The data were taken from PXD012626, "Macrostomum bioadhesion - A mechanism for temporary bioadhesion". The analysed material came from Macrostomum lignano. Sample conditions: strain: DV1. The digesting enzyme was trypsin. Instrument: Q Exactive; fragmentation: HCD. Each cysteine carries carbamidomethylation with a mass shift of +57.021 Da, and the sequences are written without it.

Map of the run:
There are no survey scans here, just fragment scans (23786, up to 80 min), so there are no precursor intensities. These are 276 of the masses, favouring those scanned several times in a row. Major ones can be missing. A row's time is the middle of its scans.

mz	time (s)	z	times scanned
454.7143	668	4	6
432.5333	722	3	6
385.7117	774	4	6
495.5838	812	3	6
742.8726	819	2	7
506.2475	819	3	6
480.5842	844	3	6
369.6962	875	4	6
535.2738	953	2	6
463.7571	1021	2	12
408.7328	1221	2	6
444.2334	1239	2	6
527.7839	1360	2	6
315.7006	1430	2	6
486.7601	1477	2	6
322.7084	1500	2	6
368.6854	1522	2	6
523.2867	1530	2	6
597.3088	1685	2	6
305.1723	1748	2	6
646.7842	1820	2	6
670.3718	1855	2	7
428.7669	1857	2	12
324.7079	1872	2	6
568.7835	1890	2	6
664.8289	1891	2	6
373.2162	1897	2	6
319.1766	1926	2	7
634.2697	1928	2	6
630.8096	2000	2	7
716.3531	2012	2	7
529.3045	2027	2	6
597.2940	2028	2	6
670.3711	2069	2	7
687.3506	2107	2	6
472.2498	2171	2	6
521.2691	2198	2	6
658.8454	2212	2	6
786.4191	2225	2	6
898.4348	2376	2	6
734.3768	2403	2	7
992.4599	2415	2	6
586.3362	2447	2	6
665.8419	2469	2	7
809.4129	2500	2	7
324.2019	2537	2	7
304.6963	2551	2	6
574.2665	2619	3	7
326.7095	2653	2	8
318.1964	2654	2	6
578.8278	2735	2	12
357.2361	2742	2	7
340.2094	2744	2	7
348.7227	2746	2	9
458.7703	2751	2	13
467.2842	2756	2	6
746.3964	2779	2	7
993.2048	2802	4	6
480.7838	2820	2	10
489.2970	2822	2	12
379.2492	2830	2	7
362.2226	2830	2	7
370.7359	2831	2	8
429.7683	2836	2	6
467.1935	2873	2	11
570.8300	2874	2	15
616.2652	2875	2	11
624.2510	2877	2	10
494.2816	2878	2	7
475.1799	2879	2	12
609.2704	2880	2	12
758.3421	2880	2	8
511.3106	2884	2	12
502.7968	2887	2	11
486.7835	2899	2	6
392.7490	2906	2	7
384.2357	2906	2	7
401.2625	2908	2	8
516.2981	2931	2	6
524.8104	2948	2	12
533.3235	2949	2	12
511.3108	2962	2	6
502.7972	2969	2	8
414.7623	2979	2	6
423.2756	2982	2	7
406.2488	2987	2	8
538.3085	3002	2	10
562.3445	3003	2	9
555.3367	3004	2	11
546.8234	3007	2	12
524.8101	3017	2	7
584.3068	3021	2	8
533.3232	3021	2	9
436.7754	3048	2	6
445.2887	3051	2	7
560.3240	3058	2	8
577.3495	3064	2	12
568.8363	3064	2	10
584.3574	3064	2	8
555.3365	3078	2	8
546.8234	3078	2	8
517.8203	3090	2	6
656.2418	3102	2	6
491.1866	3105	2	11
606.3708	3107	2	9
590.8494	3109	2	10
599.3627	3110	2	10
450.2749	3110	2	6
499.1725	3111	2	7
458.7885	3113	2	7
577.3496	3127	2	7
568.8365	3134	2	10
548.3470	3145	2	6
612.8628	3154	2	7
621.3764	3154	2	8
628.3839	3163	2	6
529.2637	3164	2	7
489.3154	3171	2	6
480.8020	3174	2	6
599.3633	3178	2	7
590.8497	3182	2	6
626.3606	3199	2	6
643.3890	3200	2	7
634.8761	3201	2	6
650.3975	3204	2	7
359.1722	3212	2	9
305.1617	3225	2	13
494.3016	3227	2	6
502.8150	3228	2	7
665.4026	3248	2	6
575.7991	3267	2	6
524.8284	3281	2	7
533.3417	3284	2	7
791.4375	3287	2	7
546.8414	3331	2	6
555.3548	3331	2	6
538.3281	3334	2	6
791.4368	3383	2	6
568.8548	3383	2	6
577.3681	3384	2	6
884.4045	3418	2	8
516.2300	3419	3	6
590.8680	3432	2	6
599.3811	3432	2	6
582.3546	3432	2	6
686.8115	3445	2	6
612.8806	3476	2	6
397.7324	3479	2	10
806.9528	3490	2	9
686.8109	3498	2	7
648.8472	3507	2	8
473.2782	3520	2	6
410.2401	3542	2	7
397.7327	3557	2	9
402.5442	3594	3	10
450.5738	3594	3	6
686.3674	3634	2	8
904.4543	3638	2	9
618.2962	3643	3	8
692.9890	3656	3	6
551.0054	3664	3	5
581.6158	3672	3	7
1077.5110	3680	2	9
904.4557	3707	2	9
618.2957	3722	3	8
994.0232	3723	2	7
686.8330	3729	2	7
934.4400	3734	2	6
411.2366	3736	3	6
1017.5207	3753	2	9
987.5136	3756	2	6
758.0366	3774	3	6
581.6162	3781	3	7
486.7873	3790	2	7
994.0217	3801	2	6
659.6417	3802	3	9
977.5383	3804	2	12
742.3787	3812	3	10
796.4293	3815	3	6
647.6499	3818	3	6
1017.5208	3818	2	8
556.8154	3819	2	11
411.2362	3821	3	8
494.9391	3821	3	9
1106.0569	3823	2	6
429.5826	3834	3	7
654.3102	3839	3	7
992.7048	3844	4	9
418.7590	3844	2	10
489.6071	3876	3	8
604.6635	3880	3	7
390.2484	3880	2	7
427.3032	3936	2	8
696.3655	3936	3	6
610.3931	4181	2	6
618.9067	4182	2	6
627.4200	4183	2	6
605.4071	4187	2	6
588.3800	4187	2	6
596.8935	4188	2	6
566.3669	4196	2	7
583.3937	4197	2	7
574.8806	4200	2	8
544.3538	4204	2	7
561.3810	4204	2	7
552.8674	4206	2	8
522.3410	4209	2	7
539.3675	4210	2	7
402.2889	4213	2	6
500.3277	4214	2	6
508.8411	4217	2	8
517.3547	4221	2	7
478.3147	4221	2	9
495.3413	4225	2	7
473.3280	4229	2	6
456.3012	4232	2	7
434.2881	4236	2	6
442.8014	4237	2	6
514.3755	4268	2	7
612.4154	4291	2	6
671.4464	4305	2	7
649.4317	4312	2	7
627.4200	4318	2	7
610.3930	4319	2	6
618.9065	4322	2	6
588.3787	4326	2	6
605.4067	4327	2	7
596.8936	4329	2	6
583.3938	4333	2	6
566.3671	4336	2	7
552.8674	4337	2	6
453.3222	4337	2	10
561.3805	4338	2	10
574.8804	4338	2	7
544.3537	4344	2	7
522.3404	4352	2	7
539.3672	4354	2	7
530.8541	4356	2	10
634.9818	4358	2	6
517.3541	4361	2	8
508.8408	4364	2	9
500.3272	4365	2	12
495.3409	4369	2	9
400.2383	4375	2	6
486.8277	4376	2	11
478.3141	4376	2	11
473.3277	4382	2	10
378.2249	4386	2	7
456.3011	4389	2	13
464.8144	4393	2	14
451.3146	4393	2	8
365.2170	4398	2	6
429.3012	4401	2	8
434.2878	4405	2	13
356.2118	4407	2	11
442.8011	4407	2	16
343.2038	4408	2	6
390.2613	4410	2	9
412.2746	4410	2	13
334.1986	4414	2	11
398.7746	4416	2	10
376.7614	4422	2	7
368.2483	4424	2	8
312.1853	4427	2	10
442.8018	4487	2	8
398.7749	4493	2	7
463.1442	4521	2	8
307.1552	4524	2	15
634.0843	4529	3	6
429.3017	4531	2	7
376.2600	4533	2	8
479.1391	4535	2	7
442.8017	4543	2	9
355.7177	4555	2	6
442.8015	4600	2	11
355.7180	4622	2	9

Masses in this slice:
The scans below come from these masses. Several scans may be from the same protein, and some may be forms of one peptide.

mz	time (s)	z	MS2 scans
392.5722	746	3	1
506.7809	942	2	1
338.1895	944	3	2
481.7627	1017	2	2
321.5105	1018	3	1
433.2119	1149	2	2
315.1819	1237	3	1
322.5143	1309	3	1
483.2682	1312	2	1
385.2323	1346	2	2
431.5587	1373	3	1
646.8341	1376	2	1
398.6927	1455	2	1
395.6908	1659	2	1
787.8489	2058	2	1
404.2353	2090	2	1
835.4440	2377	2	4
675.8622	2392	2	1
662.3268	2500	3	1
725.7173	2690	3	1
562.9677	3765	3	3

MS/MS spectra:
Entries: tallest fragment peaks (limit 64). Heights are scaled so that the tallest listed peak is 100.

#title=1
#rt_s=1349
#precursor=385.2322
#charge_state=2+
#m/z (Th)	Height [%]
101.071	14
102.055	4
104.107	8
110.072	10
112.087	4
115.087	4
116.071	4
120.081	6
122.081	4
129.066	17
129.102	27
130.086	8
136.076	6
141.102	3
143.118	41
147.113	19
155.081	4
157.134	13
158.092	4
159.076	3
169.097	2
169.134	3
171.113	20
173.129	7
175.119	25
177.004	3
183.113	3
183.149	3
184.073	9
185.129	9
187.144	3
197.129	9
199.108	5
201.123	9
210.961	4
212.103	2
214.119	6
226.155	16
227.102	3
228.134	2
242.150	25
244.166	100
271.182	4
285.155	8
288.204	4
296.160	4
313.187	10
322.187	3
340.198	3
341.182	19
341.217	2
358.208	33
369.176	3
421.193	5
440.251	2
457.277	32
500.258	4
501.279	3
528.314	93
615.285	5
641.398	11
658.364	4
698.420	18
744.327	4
Fragment matches:
m/z 147.113: y1 +K
m/z 244.166: y2 +P
m/z 358.208: y3 +N
m/z 457.277: y4 +V
m/z 528.314: y5 +A
m/z 641.398: y6 +L
m/z 698.420: y7 +G
m/z 129.066: b2 +AG
m/z 242.150: b3 +L
m/z 313.187: b4 +A
m/z 129.102: y1-H2O
m/z 130.086: y1-NH3
m/z 226.155: y2-H2O
m/z 340.198: y3-H2O
m/z 341.182: y3-NH3
m/z 440.251: y4-NH3
m/z 101.071: a2
m/z 143.118: int. GL-CO
m/z 157.134: int. LA-CO
m/z 171.113: int. GL
m/z 185.129: int. LA
m/z 212.103: int. NP
m/z 214.119: int. VN
m/z 285.155: int. AVN
m/z 341.217: int. GLAV
Interpretation: AGLAVNPK
Certainty: 99%

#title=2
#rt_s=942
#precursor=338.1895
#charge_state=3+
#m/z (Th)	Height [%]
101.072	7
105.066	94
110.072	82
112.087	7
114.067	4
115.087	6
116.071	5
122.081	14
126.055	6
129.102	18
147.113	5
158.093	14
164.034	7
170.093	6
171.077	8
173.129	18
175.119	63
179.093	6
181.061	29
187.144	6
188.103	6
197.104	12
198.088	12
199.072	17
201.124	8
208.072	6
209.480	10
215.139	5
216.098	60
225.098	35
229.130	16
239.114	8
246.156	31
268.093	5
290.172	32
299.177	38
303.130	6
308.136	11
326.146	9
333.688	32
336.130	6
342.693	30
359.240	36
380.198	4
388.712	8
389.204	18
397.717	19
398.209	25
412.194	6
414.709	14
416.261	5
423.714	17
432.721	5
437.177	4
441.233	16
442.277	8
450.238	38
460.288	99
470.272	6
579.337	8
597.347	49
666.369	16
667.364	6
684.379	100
Fragment matches:
m/z 175.119: y1 +R
m/z 246.156: y2 +A
m/z 359.240: y3 +I
m/z 460.288: y4 +T
m/z 597.347: y5 +H
m/z 299.177: y5(2+)
m/z 684.379: y6 +S
m/z 342.693: y6(2+)
m/z 450.238: y8(2+) +SQ
m/z 201.124: b2 +IS
m/z 158.093: y1-NH3
m/z 229.130: y2-NH3
m/z 442.277: y4-H2O
m/z 579.337: y5-H2O
m/z 290.172: y5-H2O(2+)
m/z 666.369: y6-H2O
m/z 333.688: y6-H2O(2+)
m/z 397.717: y7-H2O(2+)
m/z 441.233: y8-H2O(2+)
m/z 173.129: a2
m/z 187.144: int. TI-CO
m/z 188.103: int. SQ-CO
m/z 197.104: int. SH-CO
m/z 198.088: int. SQ-H2O
m/z 215.139: int. TI
m/z 216.098: int. SQ
m/z 225.098: int. SH
m/z 239.114: int. HT
m/z 303.130: int. SQS
m/z 308.136: int. SHT-H2O
m/z 326.146: int. SHT
m/z 101.072: Q immonium
m/z 110.072: H immonium
m/z 112.087: R-NH3 immonium
Interpretation: ISQSHTIAR
Certainty: 99%

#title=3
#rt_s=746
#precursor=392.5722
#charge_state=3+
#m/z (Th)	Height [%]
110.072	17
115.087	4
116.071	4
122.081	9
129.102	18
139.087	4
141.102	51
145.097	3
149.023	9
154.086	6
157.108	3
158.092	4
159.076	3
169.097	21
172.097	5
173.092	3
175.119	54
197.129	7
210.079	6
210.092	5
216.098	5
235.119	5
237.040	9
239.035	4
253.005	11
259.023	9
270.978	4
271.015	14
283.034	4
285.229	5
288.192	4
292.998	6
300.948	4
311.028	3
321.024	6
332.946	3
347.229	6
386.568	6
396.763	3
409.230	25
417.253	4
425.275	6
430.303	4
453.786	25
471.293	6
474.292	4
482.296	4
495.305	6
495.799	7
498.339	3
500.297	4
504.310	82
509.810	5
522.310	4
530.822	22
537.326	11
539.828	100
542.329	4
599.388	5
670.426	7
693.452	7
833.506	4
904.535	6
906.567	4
Fragment matches: no assignments
Interpretation: no reliable match

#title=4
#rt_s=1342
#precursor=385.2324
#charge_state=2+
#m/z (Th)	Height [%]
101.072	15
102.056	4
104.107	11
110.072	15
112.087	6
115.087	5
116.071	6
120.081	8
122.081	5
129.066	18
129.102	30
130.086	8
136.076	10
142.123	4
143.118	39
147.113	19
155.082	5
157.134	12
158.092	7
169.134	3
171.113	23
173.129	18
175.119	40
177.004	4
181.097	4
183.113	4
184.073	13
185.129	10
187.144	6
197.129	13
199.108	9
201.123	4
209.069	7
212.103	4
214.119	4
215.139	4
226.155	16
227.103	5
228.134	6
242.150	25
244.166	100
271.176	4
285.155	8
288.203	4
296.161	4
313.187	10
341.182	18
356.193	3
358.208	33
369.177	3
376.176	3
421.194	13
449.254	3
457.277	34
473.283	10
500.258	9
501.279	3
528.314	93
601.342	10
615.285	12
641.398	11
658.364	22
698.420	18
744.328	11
Same precursor as scan 1 and at about the same time. Recurring here: scan 1's b4, y1, y2, y3, y4, y5, y6 and y7.
Fragment matches:
m/z 147.113: y1 +K
m/z 244.166: y2 +P
m/z 358.208: y3 +N
m/z 457.277: y4 +V
m/z 528.314: y5 +A
m/z 641.398: y6 +L
m/z 698.420: y7 +G
m/z 129.066: b2 +AG
m/z 242.150: b3 +L
m/z 313.187: b4 +A
m/z 129.102: y1-H2O
m/z 130.086: y1-NH3
m/z 226.155: y2-H2O
m/z 341.182: y3-NH3
m/z 101.072: a2
m/z 143.118: int. GL-CO
m/z 157.134: int. LA-CO
m/z 171.113: int. GL
m/z 185.129: int. LA
m/z 212.103: int. NP
m/z 214.119: int. VN
m/z 285.155: int. AVN
Interpretation: AGLAVNPK
Certainty: 99%

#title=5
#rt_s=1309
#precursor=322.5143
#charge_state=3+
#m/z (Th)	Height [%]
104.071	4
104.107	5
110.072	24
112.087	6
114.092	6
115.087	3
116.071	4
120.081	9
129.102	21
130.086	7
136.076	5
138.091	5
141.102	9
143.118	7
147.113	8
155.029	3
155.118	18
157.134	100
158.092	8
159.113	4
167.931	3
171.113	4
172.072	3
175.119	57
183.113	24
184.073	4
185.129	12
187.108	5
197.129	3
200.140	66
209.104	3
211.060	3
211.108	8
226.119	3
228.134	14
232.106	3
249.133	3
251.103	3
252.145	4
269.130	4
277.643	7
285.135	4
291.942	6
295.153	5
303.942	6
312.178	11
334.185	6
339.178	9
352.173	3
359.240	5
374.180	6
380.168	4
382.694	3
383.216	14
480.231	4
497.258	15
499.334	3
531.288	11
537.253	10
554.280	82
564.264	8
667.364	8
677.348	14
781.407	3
Fragment matches:
m/z 175.119: y1 +R
m/z 312.178: y2 +H
m/z 383.216: y3 +A
m/z 497.258: y4 +N
m/z 249.133: y4(2+)
m/z 554.280: y5 +G
m/z 277.643: y5(2+)
m/z 667.364: y6 +L
m/z 334.185: y6(2+)
m/z 781.407: y7 +N
m/z 185.129: b2 +AI
m/z 158.092: y1-NH3
m/z 295.153: y2-NH3
m/z 480.231: y4-NH3
m/z 537.253: y5-NH3
m/z 269.130: y5-NH3(2+)
m/z 382.694: y7-NH3(2+)
m/z 157.134: a2
m/z 143.118: int. LG-CO
m/z 171.113: int. LG
m/z 172.072: int. GN
m/z 200.140: int. IN-CO
m/z 209.104: int. AH
m/z 228.134: int. IN
m/z 380.168: int. GNAH
m/z 110.072: H immonium
m/z 112.087: R-NH3 immonium
Interpretation: AINLGNAHR
Certainty: 99%

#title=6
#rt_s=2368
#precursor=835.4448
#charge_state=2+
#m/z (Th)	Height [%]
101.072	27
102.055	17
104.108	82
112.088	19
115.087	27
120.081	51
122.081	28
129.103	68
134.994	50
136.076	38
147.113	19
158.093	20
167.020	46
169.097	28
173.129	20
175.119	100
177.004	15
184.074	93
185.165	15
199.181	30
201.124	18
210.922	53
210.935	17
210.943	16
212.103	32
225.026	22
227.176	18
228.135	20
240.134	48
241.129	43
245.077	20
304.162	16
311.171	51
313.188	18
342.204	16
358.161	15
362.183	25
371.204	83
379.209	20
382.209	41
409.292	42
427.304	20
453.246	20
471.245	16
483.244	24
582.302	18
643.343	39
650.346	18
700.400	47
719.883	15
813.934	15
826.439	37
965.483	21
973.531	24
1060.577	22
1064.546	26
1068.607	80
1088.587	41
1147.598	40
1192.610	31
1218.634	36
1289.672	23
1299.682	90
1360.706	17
Fragment matches:
m/z 175.119: y1 +R
m/z 304.162: y2 +E
m/z 643.343: y5 +PIE
m/z 1068.607: y9
m/z 227.176: b2 +LI
m/z 342.204: b3 +D
m/z 471.245: b4 +E
m/z 158.093: y1-NH3
m/z 199.181: a2
m/z 826.439: prec-H2O(2+)
m/z 102.055: E immonium
m/z 112.088: R-NH3 immonium
Interpretation: LIDEMPSKIPIEER
Certainty: 99%

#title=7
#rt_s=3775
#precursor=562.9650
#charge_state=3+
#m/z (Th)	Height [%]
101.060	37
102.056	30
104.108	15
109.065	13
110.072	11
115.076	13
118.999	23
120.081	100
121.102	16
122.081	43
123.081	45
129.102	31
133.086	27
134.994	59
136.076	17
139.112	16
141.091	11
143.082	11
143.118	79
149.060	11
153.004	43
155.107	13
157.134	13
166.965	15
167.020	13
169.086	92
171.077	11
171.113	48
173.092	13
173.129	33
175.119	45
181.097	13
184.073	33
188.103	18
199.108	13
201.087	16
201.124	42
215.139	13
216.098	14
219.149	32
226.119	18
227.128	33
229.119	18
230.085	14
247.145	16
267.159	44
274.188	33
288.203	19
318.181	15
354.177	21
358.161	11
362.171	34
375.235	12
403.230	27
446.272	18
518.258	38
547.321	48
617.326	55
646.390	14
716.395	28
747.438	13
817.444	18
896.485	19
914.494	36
Fragment matches: no assignments
Interpretation: unassigned

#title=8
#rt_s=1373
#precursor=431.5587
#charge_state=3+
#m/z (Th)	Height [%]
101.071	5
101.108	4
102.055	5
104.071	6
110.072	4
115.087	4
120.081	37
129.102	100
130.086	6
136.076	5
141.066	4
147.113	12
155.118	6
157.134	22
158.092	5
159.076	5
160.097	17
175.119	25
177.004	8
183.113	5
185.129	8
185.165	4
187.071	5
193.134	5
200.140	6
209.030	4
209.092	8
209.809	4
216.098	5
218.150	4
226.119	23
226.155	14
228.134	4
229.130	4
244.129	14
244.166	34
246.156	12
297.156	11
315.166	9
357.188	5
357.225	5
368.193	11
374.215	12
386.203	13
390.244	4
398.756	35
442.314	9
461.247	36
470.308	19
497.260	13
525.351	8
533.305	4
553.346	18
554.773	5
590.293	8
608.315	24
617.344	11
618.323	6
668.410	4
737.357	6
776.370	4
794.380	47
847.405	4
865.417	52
Fragment matches:
m/z 175.119: y1 +R
m/z 246.156: y2 +A
m/z 374.215: y3 +Q
m/z 461.247: y4 +S
m/z 608.315: y5 +F
m/z 737.357: y6 +E
m/z 794.380: y7 +G
m/z 865.417: y8 +A
m/z 497.260: y9(2+) +K
m/z 554.773: y10(2+) +D
m/z 590.293: y11(2+) +A
m/z 185.129: b2 +LA
m/z 158.092: y1-NH3
m/z 229.130: y2-NH3
m/z 357.188: y3-NH3
m/z 776.370: y7-H2O
m/z 847.405: y8-H2O
m/z 157.134: a2
m/z 159.076: int. AD-CO
m/z 187.071: int. AD
m/z 200.140: int. KA
m/z 216.098: int. SQ
m/z 244.129: int. DK
m/z 315.166: int. ADK
m/z 386.203: int. ADKA
m/z 101.071: Q immonium
m/z 101.108: K immonium
m/z 102.055: E immonium
m/z 120.081: F immonium
Interpretation: LADKAGEFSQAR
Certainty: 99%

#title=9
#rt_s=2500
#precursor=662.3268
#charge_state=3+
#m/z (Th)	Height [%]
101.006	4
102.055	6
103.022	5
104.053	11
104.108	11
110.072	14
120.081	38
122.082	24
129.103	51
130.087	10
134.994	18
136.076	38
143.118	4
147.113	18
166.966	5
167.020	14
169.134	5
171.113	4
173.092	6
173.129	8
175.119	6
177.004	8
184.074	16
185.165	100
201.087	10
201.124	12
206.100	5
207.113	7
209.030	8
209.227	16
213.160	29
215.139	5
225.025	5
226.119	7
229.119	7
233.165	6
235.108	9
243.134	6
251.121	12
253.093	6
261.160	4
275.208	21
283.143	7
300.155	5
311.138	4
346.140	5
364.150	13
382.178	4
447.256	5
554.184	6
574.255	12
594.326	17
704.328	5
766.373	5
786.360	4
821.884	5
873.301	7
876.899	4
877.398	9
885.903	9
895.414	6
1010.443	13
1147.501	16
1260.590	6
Fragment matches:
m/z 147.113: y1 +K
m/z 275.208: y2 +K
m/z 447.256: y4 +GD
m/z 594.326: y5 +F
m/z 766.373: y7 +GD
m/z 895.414: y8 +E
m/z 1010.443: y9 +D
m/z 1147.501: y10 +H
m/z 574.255: y10(2+)
m/z 1260.590: y11 +L
m/z 704.328: y12(2+) +F
m/z 885.903: y15(2+) +EAY
m/z 213.160: b2 +LV
m/z 129.103: y1-H2O
m/z 130.087: y1-NH3
m/z 877.398: y8-H2O
m/z 876.899: y15-H2O(2+)
m/z 185.165: a2
m/z 173.092: int. EA-CO
m/z 201.087: int. EA
m/z 201.124: int. VE-CO
m/z 207.113: int. AY-CO
m/z 229.119: int. VE
m/z 233.165: int. FL-CO
m/z 235.108: int. AY
m/z 253.093: int. HD
m/z 261.160: int. FL
m/z 283.143: int. YF-CO
m/z 300.155: int. VEA
m/z 311.138: int. YF
m/z 346.140: int. EAY-H2O
m/z 364.150: int. EAY
m/z 382.178: int. AYF
m/z 102.055: E immonium
m/z 110.072: H immonium
m/z 120.081: F immonium
m/z 136.076: Y immonium
Interpretation: LVEAYFLHDEGDFGDKK with an M+2 precursor
Certainty: 99%

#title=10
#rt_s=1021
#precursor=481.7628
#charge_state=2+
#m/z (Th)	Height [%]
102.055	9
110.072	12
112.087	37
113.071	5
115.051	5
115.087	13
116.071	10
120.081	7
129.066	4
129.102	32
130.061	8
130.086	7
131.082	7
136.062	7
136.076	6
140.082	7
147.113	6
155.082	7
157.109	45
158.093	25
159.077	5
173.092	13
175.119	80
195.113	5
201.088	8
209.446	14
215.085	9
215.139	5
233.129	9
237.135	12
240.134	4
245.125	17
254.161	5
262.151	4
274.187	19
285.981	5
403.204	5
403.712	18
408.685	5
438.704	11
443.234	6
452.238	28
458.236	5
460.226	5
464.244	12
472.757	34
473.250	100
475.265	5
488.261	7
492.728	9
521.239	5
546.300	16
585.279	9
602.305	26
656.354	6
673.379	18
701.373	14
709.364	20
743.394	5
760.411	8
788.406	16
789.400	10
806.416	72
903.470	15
Fragment matches:
m/z 175.119: y1 +R
m/z 262.151: y2 +S
m/z 475.265: y4 +NV
m/z 546.300: y5 +A
m/z 709.364: y6 +Y
m/z 806.416: y7 +P
m/z 403.712: y7(2+)
m/z 254.161: b2 +RP
m/z 488.261: b4 +YA
m/z 602.305: b5 +N
m/z 701.373: b6 +V
m/z 788.406: b7 +S
m/z 157.109: y1-H2O
m/z 158.093: y1-NH3
m/z 245.125: y2-NH3
m/z 458.236: y4-NH3
m/z 237.135: b2-NH3
m/z 585.279: b5-NH3
m/z 673.379: a6
m/z 760.411: a7
m/z 472.757: prec-H2O(2+)
m/z 473.250: prec-NH3(2+)
m/z 112.087: R-NH3 immonium
m/z 136.076: Y immonium
Interpretation: RPYANVSR
Certainty: 99%

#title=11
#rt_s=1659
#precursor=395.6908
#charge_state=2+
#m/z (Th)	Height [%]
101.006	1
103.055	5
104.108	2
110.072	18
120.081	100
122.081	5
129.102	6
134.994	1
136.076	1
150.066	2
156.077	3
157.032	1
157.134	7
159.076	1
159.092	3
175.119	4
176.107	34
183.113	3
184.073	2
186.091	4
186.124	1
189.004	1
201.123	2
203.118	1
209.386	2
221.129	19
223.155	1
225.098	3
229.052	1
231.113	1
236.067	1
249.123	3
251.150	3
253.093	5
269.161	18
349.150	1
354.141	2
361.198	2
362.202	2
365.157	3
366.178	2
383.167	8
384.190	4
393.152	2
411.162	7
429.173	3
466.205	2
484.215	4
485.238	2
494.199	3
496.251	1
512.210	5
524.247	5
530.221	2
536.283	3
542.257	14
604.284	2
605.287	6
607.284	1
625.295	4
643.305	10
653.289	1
Fragment matches:
m/z 269.161: y2 +HL
m/z 384.190: y3 +D
m/z 485.238: y4 +T
m/z 542.257: y5 +G
m/z 643.305: y6 +T
m/z 249.123: b2 +FT
m/z 251.150: y2-H2O
m/z 366.178: y3-H2O
m/z 524.247: y5-H2O
m/z 625.295: y6-H2O
m/z 231.113: b2-H2O
m/z 221.129: a2
m/z 159.076: int. TG
m/z 225.098: int. DH-CO
m/z 253.093: int. DH
m/z 354.141: int. TDH
m/z 411.162: int. GTDH
m/z 110.072: H immonium
m/z 120.081: F immonium
Interpretation: FTGTDHL
Certainty: 99%

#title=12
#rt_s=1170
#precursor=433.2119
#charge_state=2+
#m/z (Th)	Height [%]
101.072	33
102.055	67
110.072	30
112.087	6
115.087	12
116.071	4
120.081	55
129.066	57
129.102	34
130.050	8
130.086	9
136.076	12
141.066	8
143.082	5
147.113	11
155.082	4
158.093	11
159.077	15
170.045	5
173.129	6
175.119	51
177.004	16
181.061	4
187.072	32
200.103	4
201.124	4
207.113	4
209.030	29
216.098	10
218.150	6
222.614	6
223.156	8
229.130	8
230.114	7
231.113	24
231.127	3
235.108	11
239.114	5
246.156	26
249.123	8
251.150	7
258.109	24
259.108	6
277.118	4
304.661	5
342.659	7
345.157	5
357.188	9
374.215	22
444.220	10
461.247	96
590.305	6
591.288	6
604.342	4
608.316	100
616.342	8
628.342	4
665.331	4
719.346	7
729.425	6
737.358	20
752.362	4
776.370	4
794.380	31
Compared with scan 8, this peptide measures about 427.25 Da lighter. The peaks in common include scan 8's y1, y2, y3, y4, y5, y6 and y7.
Fragment matches:
m/z 175.119: y1 +R
m/z 246.156: y2 +A
m/z 374.215: y3 +Q
m/z 461.247: y4 +S
m/z 231.127: y4(2+)
m/z 608.316: y5 +F
m/z 304.661: y5(2+)
m/z 737.358: y6 +E
m/z 794.380: y7 +G
m/z 129.066: b2 +AG
m/z 258.109: b3 +E
m/z 158.093: y1-NH3
m/z 229.130: y2-NH3
m/z 357.188: y3-NH3
m/z 444.220: y4-NH3
m/z 222.614: y4-NH3(2+)
m/z 590.305: y5-H2O
m/z 591.288: y5-NH3
m/z 719.346: y6-H2O
m/z 776.370: y7-H2O
m/z 101.072: a2
m/z 230.114: a3
m/z 159.077: int. GE-CO
m/z 187.072: int. GE
m/z 200.103: int. QA
m/z 207.113: int. FS-CO
m/z 216.098: int. SQ
m/z 235.108: int. FS
m/z 249.123: int. EF-CO
m/z 259.108: int. EF-H2O
m/z 277.118: int. EF
m/z 102.055: E immonium
m/z 112.087: R-NH3 immonium
m/z 120.081: F immonium
Interpretation: AGEFSQAR
Certainty: 99%

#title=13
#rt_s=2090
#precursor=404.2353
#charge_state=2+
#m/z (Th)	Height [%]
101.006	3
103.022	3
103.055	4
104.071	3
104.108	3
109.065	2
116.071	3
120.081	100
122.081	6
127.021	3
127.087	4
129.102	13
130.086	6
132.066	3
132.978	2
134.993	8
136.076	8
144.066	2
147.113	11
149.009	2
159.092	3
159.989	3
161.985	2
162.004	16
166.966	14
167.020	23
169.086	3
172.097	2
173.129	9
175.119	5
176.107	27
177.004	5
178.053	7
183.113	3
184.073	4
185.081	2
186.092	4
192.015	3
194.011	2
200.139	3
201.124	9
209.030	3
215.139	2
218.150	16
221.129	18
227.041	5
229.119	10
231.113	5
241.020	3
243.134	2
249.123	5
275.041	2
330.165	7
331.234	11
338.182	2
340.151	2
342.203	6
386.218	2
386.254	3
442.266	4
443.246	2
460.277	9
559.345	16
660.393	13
Fragment matches:
m/z 147.113: y1 +K
m/z 218.150: y2 +A
m/z 331.234: y3 +L
m/z 460.277: y4 +E
m/z 559.345: y5 +V
m/z 660.393: y6 +T
m/z 249.123: b2 +FT
m/z 129.102: y1-H2O
m/z 130.086: y1-NH3
m/z 200.139: y2-H2O
m/z 201.124: y2-NH3
m/z 442.266: y4-H2O
m/z 443.246: y4-NH3
m/z 231.113: b2-H2O
m/z 221.129: a2
m/z 215.139: int. EL-CO
m/z 229.119: int. VE
m/z 243.134: int. EL
m/z 330.165: int. TVE
m/z 342.203: int. VEL
m/z 120.081: F immonium
Interpretation: FTVELAK
Certainty: 99%

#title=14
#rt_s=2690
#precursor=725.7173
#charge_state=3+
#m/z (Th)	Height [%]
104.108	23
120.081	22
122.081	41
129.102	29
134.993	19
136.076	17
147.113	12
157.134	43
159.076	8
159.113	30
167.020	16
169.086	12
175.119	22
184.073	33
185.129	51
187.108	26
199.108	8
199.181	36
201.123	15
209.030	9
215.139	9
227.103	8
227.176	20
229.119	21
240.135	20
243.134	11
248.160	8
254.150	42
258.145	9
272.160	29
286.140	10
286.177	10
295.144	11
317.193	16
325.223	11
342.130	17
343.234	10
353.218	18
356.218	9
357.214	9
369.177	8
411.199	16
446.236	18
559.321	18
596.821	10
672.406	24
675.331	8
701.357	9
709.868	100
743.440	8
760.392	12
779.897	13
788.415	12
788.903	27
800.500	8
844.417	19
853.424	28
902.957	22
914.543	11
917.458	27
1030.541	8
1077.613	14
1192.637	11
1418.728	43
Fragment matches:
m/z 175.119: y1 +R
m/z 317.193: y3 +AA
m/z 446.236: y4 +E
m/z 559.321: y5 +I
m/z 672.406: y6 +L
m/z 800.500: y7 +K
m/z 914.543: y8 +N
m/z 1077.613: y9 +Y
m/z 1192.637: y10 +D
m/z 596.821: y10(2+)
m/z 1418.728: y12 +PE
m/z 709.868: y12(2+)
m/z 760.392: y13(2+) +T
m/z 788.903: y14(2+) +G
m/z 853.424: y15(2+) +E
m/z 902.957: y16(2+) +V
m/z 185.129: b2 +IA
m/z 272.160: b3 +S
m/z 701.357: y12-NH3(2+)
m/z 779.897: y14-H2O(2+)
m/z 844.417: y15-H2O(2+)
m/z 254.150: b3-H2O
m/z 353.218: b4-H2O
m/z 157.134: a2
m/z 159.076: int. AS
m/z 159.113: int. SV-CO
m/z 187.108: int. SV
m/z 199.108: int. TP
m/z 199.181: int. LI-CO
m/z 201.123: int. VE-CO
m/z 215.139: int. IE-CO
m/z 227.103: int. PE
m/z 227.176: int. LI
m/z 229.119: int. VE
m/z 240.135: int. ASV-H2O
m/z 243.134: int. IE
m/z 258.145: int. ASV
m/z 286.140: int. VEG
m/z 286.177: int. SVV
m/z 342.130: int. PED
m/z 356.218: int. LIE
m/z 357.214: int. ASVV
m/z 136.076: Y immonium
Interpretation: IASVVEGTPEDYNKLIEAAR
Certainty: 99%

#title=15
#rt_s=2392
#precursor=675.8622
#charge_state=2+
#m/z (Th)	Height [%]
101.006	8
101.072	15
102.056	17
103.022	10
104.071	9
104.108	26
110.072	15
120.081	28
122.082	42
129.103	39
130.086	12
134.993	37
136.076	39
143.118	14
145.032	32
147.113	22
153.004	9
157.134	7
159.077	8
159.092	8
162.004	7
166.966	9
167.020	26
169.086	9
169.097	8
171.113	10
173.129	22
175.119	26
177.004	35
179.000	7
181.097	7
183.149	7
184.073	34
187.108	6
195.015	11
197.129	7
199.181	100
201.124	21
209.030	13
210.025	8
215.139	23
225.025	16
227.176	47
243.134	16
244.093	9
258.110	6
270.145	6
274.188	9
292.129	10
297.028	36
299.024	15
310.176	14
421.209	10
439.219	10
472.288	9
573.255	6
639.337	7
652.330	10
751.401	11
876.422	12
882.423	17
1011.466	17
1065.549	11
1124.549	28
Fragment matches:
m/z 147.113: y1 +K
m/z 310.176: y2 +Y
m/z 439.219: y3 +E
m/z 639.337: y5 +SI
m/z 882.423: y7 +DQ
m/z 1011.466: y8 +E
m/z 1124.549: y9 +L
m/z 227.176: b2 +LI
m/z 129.103: y1-H2O
m/z 130.086: y1-NH3
m/z 421.209: y3-H2O
m/z 199.181: a2
m/z 101.072: Q immonium
m/z 102.056: E immonium
m/z 136.076: Y immonium
Interpretation: LILEDQSIEYK
Certainty: 99%

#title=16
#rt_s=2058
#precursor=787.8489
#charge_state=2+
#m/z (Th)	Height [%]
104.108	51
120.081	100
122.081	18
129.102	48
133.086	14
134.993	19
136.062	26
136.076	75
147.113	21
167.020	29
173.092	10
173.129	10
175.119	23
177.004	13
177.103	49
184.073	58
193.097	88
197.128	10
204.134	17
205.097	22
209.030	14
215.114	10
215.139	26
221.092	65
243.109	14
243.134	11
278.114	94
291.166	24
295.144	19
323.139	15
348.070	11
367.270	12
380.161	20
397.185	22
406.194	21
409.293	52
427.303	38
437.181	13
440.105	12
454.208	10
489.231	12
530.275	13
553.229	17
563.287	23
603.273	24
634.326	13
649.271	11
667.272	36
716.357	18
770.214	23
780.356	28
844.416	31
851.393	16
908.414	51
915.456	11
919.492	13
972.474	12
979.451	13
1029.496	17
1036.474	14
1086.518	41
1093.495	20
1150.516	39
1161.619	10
Fragment matches:
m/z 147.113: y1 +K
m/z 204.134: y2 +G
m/z 291.166: y3 +S
m/z 406.194: y4 +D
m/z 553.229: y5 +M(ox)
m/z 780.356: y7 +LN
m/z 851.393: y8 +A
m/z 979.451: y10 +AG
m/z 1036.474: y11 +G
m/z 1093.495: y12 +G
m/z 1150.516: y13 +G
m/z 221.092: b2 +GY
m/z 278.114: b3 +G
m/z 129.102: y1-H2O
m/z 489.231: y5-CH4SO
m/z 603.273: y6-CH4SO
m/z 716.357: y7-CH4SO
m/z 844.416: y9-CH4SO
m/z 915.456: y10-CH4SO
m/z 972.474: y11-CH4SO
m/z 1029.496: y12-CH4SO
m/z 1086.518: y13-CH4SO
m/z 649.271: b8-H2O
m/z 193.097: a2
m/z 177.103: int. GF-CO
m/z 205.097: int. GF
m/z 243.109: int. GGGA
m/z 120.081: F immonium
m/z 136.076: Y immonium
Interpretation: GYGFGGGAGALNM(ox)DSGK
Certainty: 99%

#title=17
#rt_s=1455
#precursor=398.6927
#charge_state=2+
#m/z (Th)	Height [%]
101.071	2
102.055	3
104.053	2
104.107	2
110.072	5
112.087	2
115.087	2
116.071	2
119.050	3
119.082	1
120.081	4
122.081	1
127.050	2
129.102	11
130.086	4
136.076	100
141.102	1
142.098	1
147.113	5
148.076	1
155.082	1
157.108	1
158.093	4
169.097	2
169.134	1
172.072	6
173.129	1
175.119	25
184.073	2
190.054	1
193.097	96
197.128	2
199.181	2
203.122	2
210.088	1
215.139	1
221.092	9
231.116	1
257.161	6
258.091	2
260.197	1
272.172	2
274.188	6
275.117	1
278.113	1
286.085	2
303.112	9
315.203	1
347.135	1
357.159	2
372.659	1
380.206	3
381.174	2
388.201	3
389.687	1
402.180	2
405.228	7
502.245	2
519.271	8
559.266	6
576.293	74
Fragment matches:
m/z 175.119: y1 +R
m/z 274.188: y2 +V
m/z 405.228: y3 +M
m/z 519.271: y4 +N
m/z 576.293: y5 +G
m/z 221.092: b2 +GY
m/z 278.113: b3 +G
m/z 157.108: y1-H2O
m/z 158.093: y1-NH3
m/z 257.161: y2-NH3
m/z 388.201: y3-NH3
m/z 502.245: y4-NH3
m/z 559.266: y5-NH3
m/z 193.097: a2
m/z 389.687: prec-H2O(2+)
m/z 172.072: int. GN
m/z 203.122: int. MV-CO
m/z 231.116: int. MV
m/z 303.112: int. GNM
m/z 402.180: int. GNMV
m/z 104.053: M immonium
m/z 112.087: R-NH3 immonium
m/z 136.076: Y immonium
Interpretation: GYGNMVR
Certainty: 98%

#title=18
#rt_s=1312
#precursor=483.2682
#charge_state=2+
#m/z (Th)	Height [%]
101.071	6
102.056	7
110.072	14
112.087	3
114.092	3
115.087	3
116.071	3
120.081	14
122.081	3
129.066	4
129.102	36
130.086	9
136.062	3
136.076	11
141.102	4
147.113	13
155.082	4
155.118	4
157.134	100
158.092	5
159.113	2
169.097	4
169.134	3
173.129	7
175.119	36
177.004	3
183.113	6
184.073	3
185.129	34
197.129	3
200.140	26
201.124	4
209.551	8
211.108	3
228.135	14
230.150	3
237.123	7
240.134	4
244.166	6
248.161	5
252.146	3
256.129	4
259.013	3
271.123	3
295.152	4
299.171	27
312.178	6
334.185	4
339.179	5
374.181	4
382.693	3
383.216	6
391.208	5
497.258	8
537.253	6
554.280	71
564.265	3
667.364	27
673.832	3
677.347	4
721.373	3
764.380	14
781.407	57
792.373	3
Same neutral mass as scan 5, at another charge and at about the same time. The peaks in common include scan 5's y1, y2, y3, y4, y5, y6, y6(2+) and y7.
Fragment matches:
m/z 175.119: y1 +R
m/z 312.178: y2 +H
m/z 383.216: y3 +A
m/z 497.258: y4 +N
m/z 554.280: y5 +G
m/z 667.364: y6 +L
m/z 334.185: y6(2+)
m/z 781.407: y7 +N
m/z 391.208: y7(2+)
m/z 185.129: b2 +AI
m/z 299.171: b3 +N
m/z 158.092: y1-NH3
m/z 295.152: y2-NH3
m/z 537.253: y5-NH3
m/z 764.380: y7-NH3
m/z 382.693: y7-NH3(2+)
m/z 157.134: a2
m/z 200.140: int. IN-CO
m/z 228.135: int. IN
m/z 110.072: H immonium
m/z 112.087: R-NH3 immonium
Interpretation: AINLGNAHR
Certainty: 99%

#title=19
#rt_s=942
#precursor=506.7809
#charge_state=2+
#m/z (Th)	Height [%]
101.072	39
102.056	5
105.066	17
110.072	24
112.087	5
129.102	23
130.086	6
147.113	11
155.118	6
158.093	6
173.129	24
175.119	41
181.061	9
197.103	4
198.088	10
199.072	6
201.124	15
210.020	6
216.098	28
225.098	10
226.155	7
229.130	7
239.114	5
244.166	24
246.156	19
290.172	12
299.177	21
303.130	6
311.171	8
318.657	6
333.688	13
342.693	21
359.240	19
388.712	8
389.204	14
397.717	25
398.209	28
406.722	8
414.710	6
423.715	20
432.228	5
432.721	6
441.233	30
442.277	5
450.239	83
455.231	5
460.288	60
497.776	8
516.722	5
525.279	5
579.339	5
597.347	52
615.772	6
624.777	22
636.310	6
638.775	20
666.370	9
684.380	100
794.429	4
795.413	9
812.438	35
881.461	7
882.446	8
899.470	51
Same neutral mass as scan 2, in a different charge state and at about the same time. The peaks in common include scan 2's y2, y3, y4, y5, y5(2+), y6, y6(2+) and y8(2+).
Fragment matches:
m/z 175.119: y1 +R
m/z 246.156: y2 +A
m/z 359.240: y3 +I
m/z 460.288: y4 +T
m/z 597.347: y5 +H
m/z 299.177: y5(2+)
m/z 684.380: y6 +S
m/z 342.693: y6(2+)
m/z 812.438: y7 +Q
m/z 406.722: y7(2+)
m/z 899.470: y8 +S
m/z 450.239: y8(2+)
m/z 201.124: b2 +IS
m/z 158.093: y1-NH3
m/z 229.130: y2-NH3
m/z 442.277: y4-H2O
m/z 579.339: y5-H2O
m/z 290.172: y5-H2O(2+)
m/z 666.370: y6-H2O
m/z 333.688: y6-H2O(2+)
m/z 794.429: y7-H2O
m/z 795.413: y7-NH3
m/z 397.717: y7-H2O(2+)
m/z 881.461: y8-H2O
m/z 882.446: y8-NH3
m/z 441.233: y8-H2O(2+)
m/z 311.171: b3-H2O
m/z 636.310: b6-H2O
m/z 318.657: b6-H2O(2+)
m/z 173.129: a2
m/z 497.776: prec-H2O(2+)
m/z 197.103: int. SH-CO
m/z 198.088: int. SQ-H2O
m/z 216.098: int. SQ
m/z 225.098: int. SH
m/z 239.114: int. HT
m/z 303.130: int. SQS
m/z 101.072: Q immonium
m/z 110.072: H immonium
m/z 112.087: R-NH3 immonium
Interpretation: ISQSHTIAR
Certainty: 99%

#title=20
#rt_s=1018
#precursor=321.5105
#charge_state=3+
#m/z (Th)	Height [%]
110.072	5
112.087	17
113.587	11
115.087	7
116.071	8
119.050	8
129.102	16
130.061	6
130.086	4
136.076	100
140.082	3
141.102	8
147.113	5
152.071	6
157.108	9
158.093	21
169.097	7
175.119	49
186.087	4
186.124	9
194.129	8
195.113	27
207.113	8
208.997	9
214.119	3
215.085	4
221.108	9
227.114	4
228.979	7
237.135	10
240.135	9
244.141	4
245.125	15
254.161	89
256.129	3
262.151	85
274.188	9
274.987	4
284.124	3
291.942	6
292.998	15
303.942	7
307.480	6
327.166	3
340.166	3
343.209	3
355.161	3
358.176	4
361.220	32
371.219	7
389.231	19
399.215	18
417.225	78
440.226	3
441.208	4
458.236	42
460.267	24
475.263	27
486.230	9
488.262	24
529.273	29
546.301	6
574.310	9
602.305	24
The same neutral mass as scan 10, at another charge and at about the same time. Recurring here: scan 10's b2, b4, b5, y1, y2, y4 and y5.
Fragment matches:
m/z 175.119: y1 +R
m/z 262.151: y2 +S
m/z 361.220: y3 +V
m/z 475.263: y4 +N
m/z 546.301: y5 +A
m/z 254.161: b2 +RP
m/z 417.225: b3 +Y
m/z 488.262: b4 +A
m/z 602.305: b5 +N
m/z 157.108: y1-H2O
m/z 158.093: y1-NH3
m/z 244.141: y2-H2O
m/z 245.125: y2-NH3
m/z 343.209: y3-H2O
m/z 458.236: y4-NH3
m/z 529.273: y5-NH3
m/z 237.135: b2-NH3
m/z 399.215: b3-H2O
m/z 389.231: a3
m/z 460.267: a4
m/z 574.310: a5
m/z 186.087: int. AN
m/z 186.124: int. NV-CO
m/z 214.119: int. NV
m/z 112.087: R-NH3 immonium
m/z 136.076: Y immonium
Interpretation: RPYANVSR
Certainty: 99%

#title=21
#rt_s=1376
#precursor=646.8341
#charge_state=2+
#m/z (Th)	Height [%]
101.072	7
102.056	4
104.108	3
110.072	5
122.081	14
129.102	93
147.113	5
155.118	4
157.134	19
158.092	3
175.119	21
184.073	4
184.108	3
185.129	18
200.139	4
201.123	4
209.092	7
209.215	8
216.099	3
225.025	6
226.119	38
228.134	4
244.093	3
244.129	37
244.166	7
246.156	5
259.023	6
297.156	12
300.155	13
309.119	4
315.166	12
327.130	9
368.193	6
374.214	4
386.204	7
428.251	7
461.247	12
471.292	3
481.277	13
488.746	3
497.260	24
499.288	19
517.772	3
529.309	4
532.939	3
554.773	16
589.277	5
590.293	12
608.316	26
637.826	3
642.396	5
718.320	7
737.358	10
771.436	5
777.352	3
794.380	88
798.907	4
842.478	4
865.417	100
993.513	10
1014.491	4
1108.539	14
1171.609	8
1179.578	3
Same neutral mass as scan 8, at another charge and at about the same time. Recurring here: scan 8's y4, y5, y6, y7, y8, y9(2+), y10(2+) and y11(2+).
Fragment matches:
m/z 175.119: y1 +R
m/z 246.156: y2 +A
m/z 374.214: y3 +Q
m/z 461.247: y4 +S
m/z 608.316: y5 +F
m/z 737.358: y6 +E
m/z 794.380: y7 +G
m/z 865.417: y8 +A
m/z 993.513: y9 +K
m/z 497.260: y9(2+)
m/z 1108.539: y10 +D
m/z 554.773: y10(2+)
m/z 1179.578: y11 +A
m/z 590.293: y11(2+)
m/z 185.129: b2 +LA
m/z 300.155: b3 +D
m/z 428.251: b4 +K
m/z 499.288: b5 +A
m/z 158.092: y1-NH3
m/z 777.352: y7-NH3
m/z 488.746: y9-NH3(2+)
m/z 481.277: b5-H2O
m/z 157.134: a2
m/z 471.292: a5
m/z 637.826: prec-H2O(2+)
m/z 200.139: int. KA
m/z 216.099: int. SQ
m/z 244.129: int. DK
m/z 315.166: int. ADK
m/z 386.204: int. ADKA
m/z 101.072: Q immonium
m/z 102.056: E immonium
Interpretation: LADKAGEFSQAR
Certainty: 99%

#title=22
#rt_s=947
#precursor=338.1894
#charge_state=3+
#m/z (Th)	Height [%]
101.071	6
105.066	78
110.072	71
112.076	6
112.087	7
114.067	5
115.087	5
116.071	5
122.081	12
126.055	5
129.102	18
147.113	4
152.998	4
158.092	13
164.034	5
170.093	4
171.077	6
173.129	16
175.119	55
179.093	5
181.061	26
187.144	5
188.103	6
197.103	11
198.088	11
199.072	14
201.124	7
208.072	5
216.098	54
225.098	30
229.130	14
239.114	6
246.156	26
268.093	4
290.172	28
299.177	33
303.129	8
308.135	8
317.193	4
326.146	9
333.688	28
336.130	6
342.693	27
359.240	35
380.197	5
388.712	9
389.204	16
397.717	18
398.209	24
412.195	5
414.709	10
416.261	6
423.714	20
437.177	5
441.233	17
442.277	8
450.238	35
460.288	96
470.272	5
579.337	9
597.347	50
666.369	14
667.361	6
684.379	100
Same precursor as scan 2 and at about the same time. The peaks in common include that scan's y2, y3, y4, y5, y5(2+), y6, y6(2+) and y8(2+).
Fragment matches:
m/z 175.119: y1 +R
m/z 246.156: y2 +A
m/z 359.240: y3 +I
m/z 460.288: y4 +T
m/z 597.347: y5 +H
m/z 299.177: y5(2+)
m/z 684.379: y6 +S
m/z 342.693: y6(2+)
m/z 450.238: y8(2+) +SQ
m/z 201.124: b2 +IS
m/z 158.092: y1-NH3
m/z 229.130: y2-NH3
m/z 442.277: y4-H2O
m/z 579.337: y5-H2O
m/z 290.172: y5-H2O(2+)
m/z 666.369: y6-H2O
m/z 333.688: y6-H2O(2+)
m/z 397.717: y7-H2O(2+)
m/z 441.233: y8-H2O(2+)
m/z 173.129: a2
m/z 188.103: int. SQ-CO
m/z 197.103: int. SH-CO
m/z 198.088: int. SQ-H2O
m/z 216.098: int. SQ
m/z 225.098: int. SH
m/z 239.114: int. HT
m/z 303.129: int. SQS
m/z 308.135: int. SHT-H2O
m/z 326.146: int. SHT
m/z 101.071: Q immonium
m/z 110.072: H immonium
m/z 112.087: R-NH3 immonium
Interpretation: ISQSHTIAR
Certainty: 99%

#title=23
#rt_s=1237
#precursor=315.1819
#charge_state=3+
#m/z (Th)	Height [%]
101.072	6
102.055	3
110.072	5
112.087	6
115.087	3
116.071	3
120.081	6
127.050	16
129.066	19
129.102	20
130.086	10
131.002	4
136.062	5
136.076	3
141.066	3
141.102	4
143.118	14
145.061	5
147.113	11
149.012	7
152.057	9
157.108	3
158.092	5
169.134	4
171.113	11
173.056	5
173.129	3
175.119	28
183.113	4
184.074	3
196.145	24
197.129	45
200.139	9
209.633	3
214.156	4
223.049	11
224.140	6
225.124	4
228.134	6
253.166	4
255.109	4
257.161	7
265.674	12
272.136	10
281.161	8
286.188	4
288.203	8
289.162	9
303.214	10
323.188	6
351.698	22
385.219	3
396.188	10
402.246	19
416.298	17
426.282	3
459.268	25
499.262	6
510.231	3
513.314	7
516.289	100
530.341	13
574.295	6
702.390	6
Fragment matches:
m/z 147.113: y1 +K
m/z 303.214: y2 +R
m/z 416.298: y3 +L
m/z 530.341: y4 +N
m/z 265.674: y4(2+)
m/z 323.188: y5(2+) +D
m/z 702.390: y6 +G
m/z 351.698: y6(2+)
m/z 129.102: y1-H2O
m/z 130.086: y1-NH3
m/z 286.188: y2-NH3
m/z 200.139: y3-NH3(2+)
m/z 513.314: y4-NH3
m/z 257.161: y4-NH3(2+)
m/z 224.140: b2-H2O
m/z 225.124: b2-NH3
m/z 281.161: b3-H2O
m/z 396.188: b4-H2O
m/z 510.231: b5-H2O
m/z 101.072: a1
m/z 214.156: a2
m/z 499.262: int. DNLR
m/z 112.087: R-NH3 immonium
Interpretation: QIGDNLRK
Certainty: 99%

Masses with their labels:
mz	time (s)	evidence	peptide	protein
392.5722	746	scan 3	unassigned	-
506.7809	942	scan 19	ISQSHTIAR	glutathione transferase (A0A1I8HV54)
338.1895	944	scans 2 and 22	ISQSHTIAR	glutathione transferase (A0A1I8HV54)
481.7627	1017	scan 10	RPYANVSR	Uncharacterized protein (A0A267FZR0)
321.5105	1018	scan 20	RPYANVSR	Uncharacterized protein (A0A267FZR0)
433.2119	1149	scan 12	AGEFSQAR	Uncharacterized protein (A0A267FZR0)
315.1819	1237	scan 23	QIGDNLRK	aldehyde dehydrogenase (NAD(+)) (A0A1I8GGD9)
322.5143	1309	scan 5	AINLGNAHR	glutamate dehydrogenase [NAD(P)(+)] (A0A267G5X9)
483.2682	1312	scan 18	AINLGNAHR	glutamate dehydrogenase [NAD(P)(+)] (A0A267G5X9)
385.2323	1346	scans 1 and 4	AGLAVNPK	glutamate dehydrogenase [NAD(P)(+)] (A0A267G5X9)
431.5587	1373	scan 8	LADKAGEFSQAR	Uncharacterized protein (A0A267FZR0)
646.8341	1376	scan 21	LADKAGEFSQAR	Uncharacterized protein (A0A267FZR0)
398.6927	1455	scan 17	GYGNMVR	glutathione transferase (A0A1I8HV54)
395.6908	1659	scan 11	FTGTDHL	glutathione transferase (A0A1I8HV54)
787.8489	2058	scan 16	GYGFGGGAGALNM(ox)DSGK	Uncharacterized protein (A0A267EQK6)
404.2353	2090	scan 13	FTVELAK	glutamate dehydrogenase [NAD(P)(+)] (A0A267G5X9)
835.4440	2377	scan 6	LIDEMPSKIPIEER	a variant or close relative of glutamate dehydrogenase [NAD(P)(+)] (A0A267G5X9)
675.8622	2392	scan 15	LILEDQSIEYK	glutathione transferase (A0A1I8HV54)
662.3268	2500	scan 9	LVEAYFLHDEGDFGDKK with an M+2 precursor	Uncharacterized protein (A0A267FZR0)
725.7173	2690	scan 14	IASVVEGTPEDYNKLIEAAR	aldehyde dehydrogenase (NAD(+)) (A0A1I8GGD9)
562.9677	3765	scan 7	unassigned	-

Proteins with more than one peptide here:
- Scans 1, 4, 5, 6, 13 and 18: 4 peptides of glutamate dehydrogenase [NAD(P)(+)] (BOX15_Mlig011448g1, A0A267G5X9) or of its close relatives.
- Scans 2, 11, 15, 17, 19 and 22: 4 peptides of glutathione transferase (A0A1I8HV54). These scans cover residues 15-21, 265-273, 439-449 and 614-620 of its 620 residues.
- Scans 8, 9, 10, 12, 20 and 21: 4 peptides of Uncharacterized protein (BOX15_Mlig012955g1, A0A267FZR0). These scans cover residues 176-183, 203-214 and 403-419 of its 427 residues.
- Scans 14 and 23: 2 peptides of aldehyde dehydrogenase (NAD(+)) (A0A1I8GGD9). These scans cover residues 823-842 and 862-869 of its 1252 residues.